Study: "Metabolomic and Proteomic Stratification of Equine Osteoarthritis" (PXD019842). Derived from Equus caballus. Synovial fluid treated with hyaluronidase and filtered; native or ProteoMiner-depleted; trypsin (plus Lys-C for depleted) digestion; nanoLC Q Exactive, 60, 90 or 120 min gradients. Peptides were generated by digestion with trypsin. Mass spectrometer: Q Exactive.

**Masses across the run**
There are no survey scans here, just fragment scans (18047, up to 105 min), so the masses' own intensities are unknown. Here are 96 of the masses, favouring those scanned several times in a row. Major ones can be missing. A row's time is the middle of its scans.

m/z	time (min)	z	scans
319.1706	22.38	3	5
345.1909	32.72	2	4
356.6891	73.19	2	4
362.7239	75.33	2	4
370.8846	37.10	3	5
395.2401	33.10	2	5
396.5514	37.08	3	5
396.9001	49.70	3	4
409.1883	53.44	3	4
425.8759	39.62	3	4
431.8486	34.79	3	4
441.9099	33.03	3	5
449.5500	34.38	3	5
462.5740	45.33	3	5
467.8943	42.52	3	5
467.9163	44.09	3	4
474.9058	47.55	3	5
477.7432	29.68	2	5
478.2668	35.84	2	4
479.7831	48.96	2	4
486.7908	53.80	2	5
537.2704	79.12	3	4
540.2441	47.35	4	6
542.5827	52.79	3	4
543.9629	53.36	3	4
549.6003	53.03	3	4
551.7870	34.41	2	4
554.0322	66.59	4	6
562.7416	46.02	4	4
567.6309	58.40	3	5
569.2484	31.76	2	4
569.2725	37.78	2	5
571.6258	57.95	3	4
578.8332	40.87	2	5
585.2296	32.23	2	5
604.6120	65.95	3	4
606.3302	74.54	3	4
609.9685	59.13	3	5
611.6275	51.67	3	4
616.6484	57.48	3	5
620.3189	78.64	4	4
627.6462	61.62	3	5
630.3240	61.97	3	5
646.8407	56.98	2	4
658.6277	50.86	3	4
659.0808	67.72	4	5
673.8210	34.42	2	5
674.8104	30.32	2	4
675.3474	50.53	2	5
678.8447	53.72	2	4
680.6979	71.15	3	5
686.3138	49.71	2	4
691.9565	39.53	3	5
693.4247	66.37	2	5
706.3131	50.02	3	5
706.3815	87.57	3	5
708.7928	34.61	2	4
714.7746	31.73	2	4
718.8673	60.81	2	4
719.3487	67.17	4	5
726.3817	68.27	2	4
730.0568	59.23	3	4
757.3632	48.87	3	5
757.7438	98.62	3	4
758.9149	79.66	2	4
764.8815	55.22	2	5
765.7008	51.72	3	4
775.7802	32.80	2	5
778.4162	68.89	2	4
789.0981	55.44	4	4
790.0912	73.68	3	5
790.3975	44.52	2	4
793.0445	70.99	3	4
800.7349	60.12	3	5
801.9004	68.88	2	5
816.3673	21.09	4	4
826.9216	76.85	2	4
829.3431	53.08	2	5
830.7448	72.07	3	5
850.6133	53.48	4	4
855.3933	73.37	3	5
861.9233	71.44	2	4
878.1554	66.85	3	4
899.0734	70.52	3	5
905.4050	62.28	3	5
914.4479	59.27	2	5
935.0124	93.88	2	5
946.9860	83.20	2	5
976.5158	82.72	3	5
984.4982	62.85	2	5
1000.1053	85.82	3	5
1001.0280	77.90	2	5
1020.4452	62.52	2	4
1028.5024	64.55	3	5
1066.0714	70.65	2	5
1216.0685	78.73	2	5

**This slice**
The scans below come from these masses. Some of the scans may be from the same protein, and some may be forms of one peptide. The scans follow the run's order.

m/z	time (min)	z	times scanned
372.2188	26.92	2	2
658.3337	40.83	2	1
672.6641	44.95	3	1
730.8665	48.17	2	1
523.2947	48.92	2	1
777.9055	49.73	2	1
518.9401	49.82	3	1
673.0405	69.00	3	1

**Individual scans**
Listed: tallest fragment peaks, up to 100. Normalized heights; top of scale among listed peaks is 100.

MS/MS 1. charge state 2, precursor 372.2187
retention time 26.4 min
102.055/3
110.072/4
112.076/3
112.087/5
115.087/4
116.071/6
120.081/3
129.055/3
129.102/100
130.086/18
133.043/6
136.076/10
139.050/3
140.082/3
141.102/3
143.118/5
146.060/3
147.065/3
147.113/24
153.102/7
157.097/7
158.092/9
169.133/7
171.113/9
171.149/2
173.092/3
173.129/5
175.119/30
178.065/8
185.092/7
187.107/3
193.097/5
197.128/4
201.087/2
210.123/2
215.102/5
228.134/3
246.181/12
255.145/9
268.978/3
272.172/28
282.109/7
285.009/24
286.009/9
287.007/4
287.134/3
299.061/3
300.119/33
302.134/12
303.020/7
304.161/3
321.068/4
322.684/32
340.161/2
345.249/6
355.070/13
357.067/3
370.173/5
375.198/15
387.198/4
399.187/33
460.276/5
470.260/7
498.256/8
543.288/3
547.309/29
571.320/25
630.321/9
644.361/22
Possible sequences:
1) VPSDVVK (secure, 99%)
From: Pregnancy zone protein (LOC100061763, F6REX3)
Labelled peaks: 147.11 [y1] | 246.18 [y2] | 345.25 [y3] | 460.28 [y4] | 547.31 [y5] | 644.36 [y6] | 322.68 [y6++] | 197.13 [b2] | 399.19 [b4] | 498.26 [b5] | 129.10 [y1-H2O] | 130.09 [y1-NH3] | 169.13 [a2] | 470.26 [a5] | 282.11 [int PSD-H2O] | 300.12 [int PSD] | 302.13 [int SDV]

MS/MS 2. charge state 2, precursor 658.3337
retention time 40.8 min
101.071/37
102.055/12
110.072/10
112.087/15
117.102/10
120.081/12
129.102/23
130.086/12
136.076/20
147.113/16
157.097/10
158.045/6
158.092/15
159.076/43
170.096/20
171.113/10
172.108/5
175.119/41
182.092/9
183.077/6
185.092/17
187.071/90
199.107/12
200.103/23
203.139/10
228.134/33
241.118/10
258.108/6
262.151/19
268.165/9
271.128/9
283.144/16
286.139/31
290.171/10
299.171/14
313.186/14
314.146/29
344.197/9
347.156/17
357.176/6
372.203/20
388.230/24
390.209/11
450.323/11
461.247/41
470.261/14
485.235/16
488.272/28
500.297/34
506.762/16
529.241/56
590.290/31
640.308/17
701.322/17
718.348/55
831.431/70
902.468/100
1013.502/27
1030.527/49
Possible sequences:
1) DAVQALQEAQSR (secure, 99%)
From: C-type lectin domain family 11 member A (CLEC11A, A0A9L0TE40)
Labelled peaks: 175.12 [y1] | 262.15 [y2] | 390.21 [y3] | 461.25 [y4] | 590.29 [y5] | 718.35 [y6] | 831.43 [y7] | 902.47 [y8] | 1030.53 [y9] | 187.07 [b2] | 286.14 [b3] | 485.24 [b5] | 158.09 [y1-NH3] | 372.20 [y3-H2O] | 701.32 [y6-NH3] | 1013.50 [y9-NH3] | 506.76 [y9-H2O++] | 159.08 [a2] | 171.11 [int AV] | 172.11 [int QA-CO] | 200.10 [int QA] | 228.13 [int VQ] | 258.11 [int QE] | 299.17 [int AVQ] | 313.19 [int QAL] | 101.07 [imm. Q] | 102.06 [imm. E] | 112.09 [imm. R-NH3]

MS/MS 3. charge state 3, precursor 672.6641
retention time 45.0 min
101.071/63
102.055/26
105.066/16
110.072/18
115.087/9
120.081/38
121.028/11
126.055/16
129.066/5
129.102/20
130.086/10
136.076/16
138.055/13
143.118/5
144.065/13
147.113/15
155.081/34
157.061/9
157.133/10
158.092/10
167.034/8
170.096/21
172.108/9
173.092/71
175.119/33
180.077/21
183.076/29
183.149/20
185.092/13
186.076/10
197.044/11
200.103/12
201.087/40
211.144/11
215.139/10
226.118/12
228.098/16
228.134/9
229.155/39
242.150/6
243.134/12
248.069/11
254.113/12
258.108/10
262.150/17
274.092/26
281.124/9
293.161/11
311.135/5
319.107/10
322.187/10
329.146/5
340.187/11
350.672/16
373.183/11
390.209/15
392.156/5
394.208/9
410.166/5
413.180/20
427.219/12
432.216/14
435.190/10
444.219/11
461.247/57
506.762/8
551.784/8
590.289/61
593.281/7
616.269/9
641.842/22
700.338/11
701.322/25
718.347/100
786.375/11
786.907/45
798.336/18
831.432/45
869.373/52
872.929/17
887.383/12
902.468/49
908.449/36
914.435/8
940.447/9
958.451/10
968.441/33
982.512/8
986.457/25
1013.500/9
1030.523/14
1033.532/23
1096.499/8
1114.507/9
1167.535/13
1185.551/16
Relative to scan 2, the neutral mass is about 700.32 Da heavier. Recurring here: scan 2's y2, y3, y4, y5, y6, y7, y8 and y9. Shifted by that mass: that scan's b2 to 887.38 (b9 here), b3 to 986.46 (b10 here), b5 to 1185.55 (b12 here).
Possible sequences:
1) EAAGDTRDAVQALQEAQSR (secure, 99%)
From: C-type lectin domain family 11 member A (CLEC11A, A0A9L0TE40)
Labelled peaks: 175.12 [y1] | 262.15 [y2] | 390.21 [y3] | 461.25 [y4] | 590.29 [y5] | 718.35 [y6] | 831.43 [y7] | 902.47 [y8] | 1030.52 [y9] | 786.91 [y14++] | 872.93 [y16++] | 908.45 [y17++] | 201.09 [b2] | 329.15 [b4] | 701.32 [b7] | 887.38 [b9] | 986.46 [b10] | 1114.51 [b11] | 1185.55 [b12] | 593.28 [b12++] | 158.09 [y1-NH3] | 373.18 [y3-NH3] | 444.22 [y4-NH3] | 700.34 [y6-H2O] | 350.67 [y6-H2O++] | 1013.50 [y9-NH3] | 506.76 [y9-H2O++] | 183.08 [b2-H2O] | 254.11 [b3-H2O] | 311.14 [b4-H2O] | 798.34 [b8-H2O] | 869.37 [b9-H2O] | 435.19 [b9-H2O++] | 968.44 [b10-H2O] | 1096.50 [b11-H2O] | 1167.54 [b12-H2O] | 102.06 [a1] | 173.09 [a2] | 129.07 [int AG] | 172.11 [int QA-CO] | 200.10 [int QA] | 228.13 [int VQ] | 242.15 [int LQ] | 258.11 [int QE] | 101.07 [imm. Q]

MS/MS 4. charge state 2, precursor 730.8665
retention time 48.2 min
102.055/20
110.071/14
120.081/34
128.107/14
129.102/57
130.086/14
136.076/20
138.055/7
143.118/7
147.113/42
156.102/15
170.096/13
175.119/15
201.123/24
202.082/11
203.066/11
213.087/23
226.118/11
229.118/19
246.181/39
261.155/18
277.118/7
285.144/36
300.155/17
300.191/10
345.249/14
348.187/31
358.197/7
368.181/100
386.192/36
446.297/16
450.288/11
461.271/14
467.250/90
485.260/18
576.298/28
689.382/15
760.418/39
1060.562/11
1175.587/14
Possible sequences:
1) GDIDSNVALDLSNK (secure, 99%)
From: 1-alkyl-2-acetylglycerophosphocholine esterase (PLA2G7, A0A9L0S6X4)
Labelled peaks: 147.11 [y1] | 261.16 [y2] | 348.19 [y3] | 461.27 [y4] | 576.30 [y5] | 689.38 [y6] | 760.42 [y7] | 1060.56 [y10] | 1175.59 [y11] | 129.10 [y1-H2O] | 130.09 [y1-NH3] | 300.16 [int ALD]

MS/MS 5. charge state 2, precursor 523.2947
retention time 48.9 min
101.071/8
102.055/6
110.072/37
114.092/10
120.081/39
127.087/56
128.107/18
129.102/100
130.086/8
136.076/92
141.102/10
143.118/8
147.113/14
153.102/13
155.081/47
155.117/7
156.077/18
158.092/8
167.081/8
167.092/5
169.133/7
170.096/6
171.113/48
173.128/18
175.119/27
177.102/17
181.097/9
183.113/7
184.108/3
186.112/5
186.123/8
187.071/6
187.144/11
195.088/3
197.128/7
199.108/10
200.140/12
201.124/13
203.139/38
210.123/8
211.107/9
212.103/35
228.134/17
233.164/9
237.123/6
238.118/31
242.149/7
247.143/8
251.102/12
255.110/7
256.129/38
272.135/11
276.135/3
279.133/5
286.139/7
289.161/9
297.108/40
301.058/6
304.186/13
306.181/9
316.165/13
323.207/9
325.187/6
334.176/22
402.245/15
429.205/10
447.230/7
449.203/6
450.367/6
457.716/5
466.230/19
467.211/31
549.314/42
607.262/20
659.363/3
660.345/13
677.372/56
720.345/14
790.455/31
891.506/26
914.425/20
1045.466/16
Possible sequences:
1) GPTLQFINR (secure, 99%)
From: Pregnancy zone protein (LOC100061763, F6REX3)
Labelled peaks: 175.12 [y1] | 289.16 [y2] | 402.25 [y3] | 549.31 [y4] | 677.37 [y5] | 790.46 [y6] | 891.51 [y7] | 155.08 [b2] | 256.13 [b3] | 158.09 [y1-NH3] | 272.14 [y2-NH3] | 660.35 [y5-NH3] | 238.12 [b3-H2O] | 127.09 [a2] | 228.13 [a3] | 101.07 [imm. Q] | 120.08 [imm. F]
Further peaks fit a co-eluting peptide: VTPNLMGHLC(cam)GNTR (3+, m/z 523.93): 201.12 [b2] | 447.23 [y4] | 607.26 [y5] | 720.35 [y6] | 914.43 [y8] | 1045.47 [y9]

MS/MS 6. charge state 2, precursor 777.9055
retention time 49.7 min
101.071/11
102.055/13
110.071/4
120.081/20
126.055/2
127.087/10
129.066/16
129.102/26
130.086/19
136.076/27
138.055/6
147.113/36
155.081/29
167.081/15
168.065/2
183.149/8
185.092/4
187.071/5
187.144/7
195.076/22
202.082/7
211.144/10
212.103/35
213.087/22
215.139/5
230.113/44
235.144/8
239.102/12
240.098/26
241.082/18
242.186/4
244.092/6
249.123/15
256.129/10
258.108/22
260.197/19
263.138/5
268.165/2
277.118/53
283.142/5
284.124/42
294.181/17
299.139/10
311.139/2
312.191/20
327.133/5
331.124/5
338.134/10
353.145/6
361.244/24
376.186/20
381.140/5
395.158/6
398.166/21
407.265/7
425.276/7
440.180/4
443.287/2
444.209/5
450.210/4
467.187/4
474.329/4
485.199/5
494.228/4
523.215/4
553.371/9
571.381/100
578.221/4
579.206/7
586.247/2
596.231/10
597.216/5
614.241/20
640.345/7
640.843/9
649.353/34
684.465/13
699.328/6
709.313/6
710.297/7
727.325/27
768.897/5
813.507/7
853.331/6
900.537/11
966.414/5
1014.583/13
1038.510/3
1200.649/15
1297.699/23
Possible sequences:
1) QEPGENSEIPLTLK (secure, 99%)
From: Glutathione peroxidase (GPX3, A0A9L0SW24)
Labelled peaks: 147.11 [y1] | 260.20 [y2] | 361.24 [y3] | 474.33 [y4] | 571.38 [y5] | 684.47 [y6] | 813.51 [y7] | 900.54 [y8] | 1014.58 [y9] | 1200.65 [y11] | 1297.70 [y12] | 649.35 [y12++] | 258.11 [b2] | 129.10 [y1-H2O] | 130.09 [y1-NH3] | 242.19 [y2-H2O] | 553.37 [y5-H2O] | 640.35 [y12-H2O++] | 640.84 [y12-NH3++] | 240.10 [b2-H2O] | 241.08 [b2-NH3] | 338.13 [b3-NH3] | 395.16 [b4-NH3] | 523.22 [b5-H2O] | 853.33 [b8-H2O] | 966.41 [b9-H2O] | 101.07 [a1] | 230.11 [a2] | 768.90 [precursor-H2O++] | 127.09 [int PG-CO] | 155.08 [int PG] | 183.15 [int IP-CO] | 187.07 [int GE] | 187.14 [int LT-CO] | 202.08 [int NS] | 211.14 [int IP] | 215.14 [int LT] | 244.09 [int EN] | 284.12 [int EPG] | 294.18 [int PLT-H2O] | 312.19 [int PLT] | 331.12 [int ENS] | 398.17 [int PGEN] | 425.28 [int IPLT] | 444.21 [int NSEI] | 485.20 [int PGENS] | 614.24 [int PGENSE] | 102.06 [imm. E]

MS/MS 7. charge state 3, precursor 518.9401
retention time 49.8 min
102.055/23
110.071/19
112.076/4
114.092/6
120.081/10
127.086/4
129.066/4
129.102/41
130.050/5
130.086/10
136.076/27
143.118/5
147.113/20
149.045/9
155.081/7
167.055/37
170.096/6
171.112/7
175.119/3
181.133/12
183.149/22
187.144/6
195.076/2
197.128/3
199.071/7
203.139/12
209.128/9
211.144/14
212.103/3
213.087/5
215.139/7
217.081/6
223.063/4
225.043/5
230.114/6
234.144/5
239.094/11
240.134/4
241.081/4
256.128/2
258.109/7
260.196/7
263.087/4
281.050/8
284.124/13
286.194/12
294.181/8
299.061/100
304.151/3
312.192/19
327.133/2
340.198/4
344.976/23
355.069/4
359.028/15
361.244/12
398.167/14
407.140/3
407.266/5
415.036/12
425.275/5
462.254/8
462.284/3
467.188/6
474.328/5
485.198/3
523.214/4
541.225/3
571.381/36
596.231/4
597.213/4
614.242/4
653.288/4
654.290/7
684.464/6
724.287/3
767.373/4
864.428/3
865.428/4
Same neutral mass as scan 6, in a different charge state and at about the same time. Recurring here: that scan's b2, y1, y2, y3, y4, y5 and y6.
Possible sequences:
1) QEPGENSEIPLTLK (secure, 99%)
From: Glutathione peroxidase (GPX3, A0A9L0SW24)
Labelled peaks: 147.11 [y1] | 260.20 [y2] | 361.24 [y3] | 474.33 [y4] | 571.38 [y5] | 286.19 [y5++] | 684.46 [y6] | 258.11 [b2] | 541.23 [b5] | 129.10 [y1-H2O] | 130.09 [y1-NH3] | 241.08 [b2-NH3] | 523.21 [b5-H2O] | 724.29 [b7-H2O] | 230.11 [a2] | 102.06 [imm. E]

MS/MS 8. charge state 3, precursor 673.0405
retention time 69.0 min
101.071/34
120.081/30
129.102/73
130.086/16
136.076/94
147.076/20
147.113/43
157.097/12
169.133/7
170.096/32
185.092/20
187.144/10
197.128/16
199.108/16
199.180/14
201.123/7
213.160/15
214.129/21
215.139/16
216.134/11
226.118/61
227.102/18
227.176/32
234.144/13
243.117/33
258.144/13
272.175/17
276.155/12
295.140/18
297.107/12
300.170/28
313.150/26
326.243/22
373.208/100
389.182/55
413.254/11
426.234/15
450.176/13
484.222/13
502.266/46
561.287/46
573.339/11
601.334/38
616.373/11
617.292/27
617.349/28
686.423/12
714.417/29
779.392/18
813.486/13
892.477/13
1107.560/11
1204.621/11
Possible sequences:
1) PQYLVLVPSQLYSGVPEK (secure, 99%)
From: Pregnancy zone protein (LOC100061763, F6REX3)
Labelled peaks: 147.11 [y1] | 276.16 [y2] | 373.21 [y3] | 779.39 [y7] | 892.48 [y8] | 1107.56 [y10] | 1204.62 [y11] | 226.12 [b2] | 389.18 [b3] | 502.27 [b4] | 601.33 [b5] | 714.42 [b6] | 813.49 [b7] | 129.10 [y1-H2O] | 130.09 [y1-NH3] | 258.14 [y2-H2O] | 573.34 [a5] | 686.42 [a6] | 157.10 [int GV] | 169.13 [int VP-CO] | 185.09 [int PS] | 197.13 [int VP] | 199.11 [int PE-CO] | 213.16 [int LV] | 227.10 [int PE] | 295.14 [int PSQ-H2O] | 313.15 [int PSQ] | 326.24 [int LVL] | 426.23 [int PSQL] | 101.07 [imm. Q] | 136.08 [imm. Y]

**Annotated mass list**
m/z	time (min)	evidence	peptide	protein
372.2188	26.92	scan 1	VPSDVVK	Pregnancy zone protein (F6REX3)
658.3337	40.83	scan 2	DAVQALQEAQSR	CLEC11A
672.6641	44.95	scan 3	EAAGDTRDAVQALQEAQSR	CLEC11A
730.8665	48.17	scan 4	GDIDSNVALDLSNK	PLA2G7
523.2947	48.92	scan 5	GPTLQFINR	Pregnancy zone protein (F6REX3)
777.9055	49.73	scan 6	QEPGENSEIPLTLK	GPX3
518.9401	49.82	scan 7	QEPGENSEIPLTLK	GPX3
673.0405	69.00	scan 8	PQYLVLVPSQLYSGVPEK	Pregnancy zone protein (F6REX3)

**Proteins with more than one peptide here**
- Scans 1, 5 and 8: 3 peptides of Pregnancy zone protein (LOC100061763, F6REX3). These scans cover residues 28-45, 106-114 and 941-947 of its 1477 residues.
- Scans 2 and 3: 2 peptides of C-type lectin domain family 11 member A (CLEC11A, A0A9L0TE40). These scans cover residues 180-198 of its 355 residues.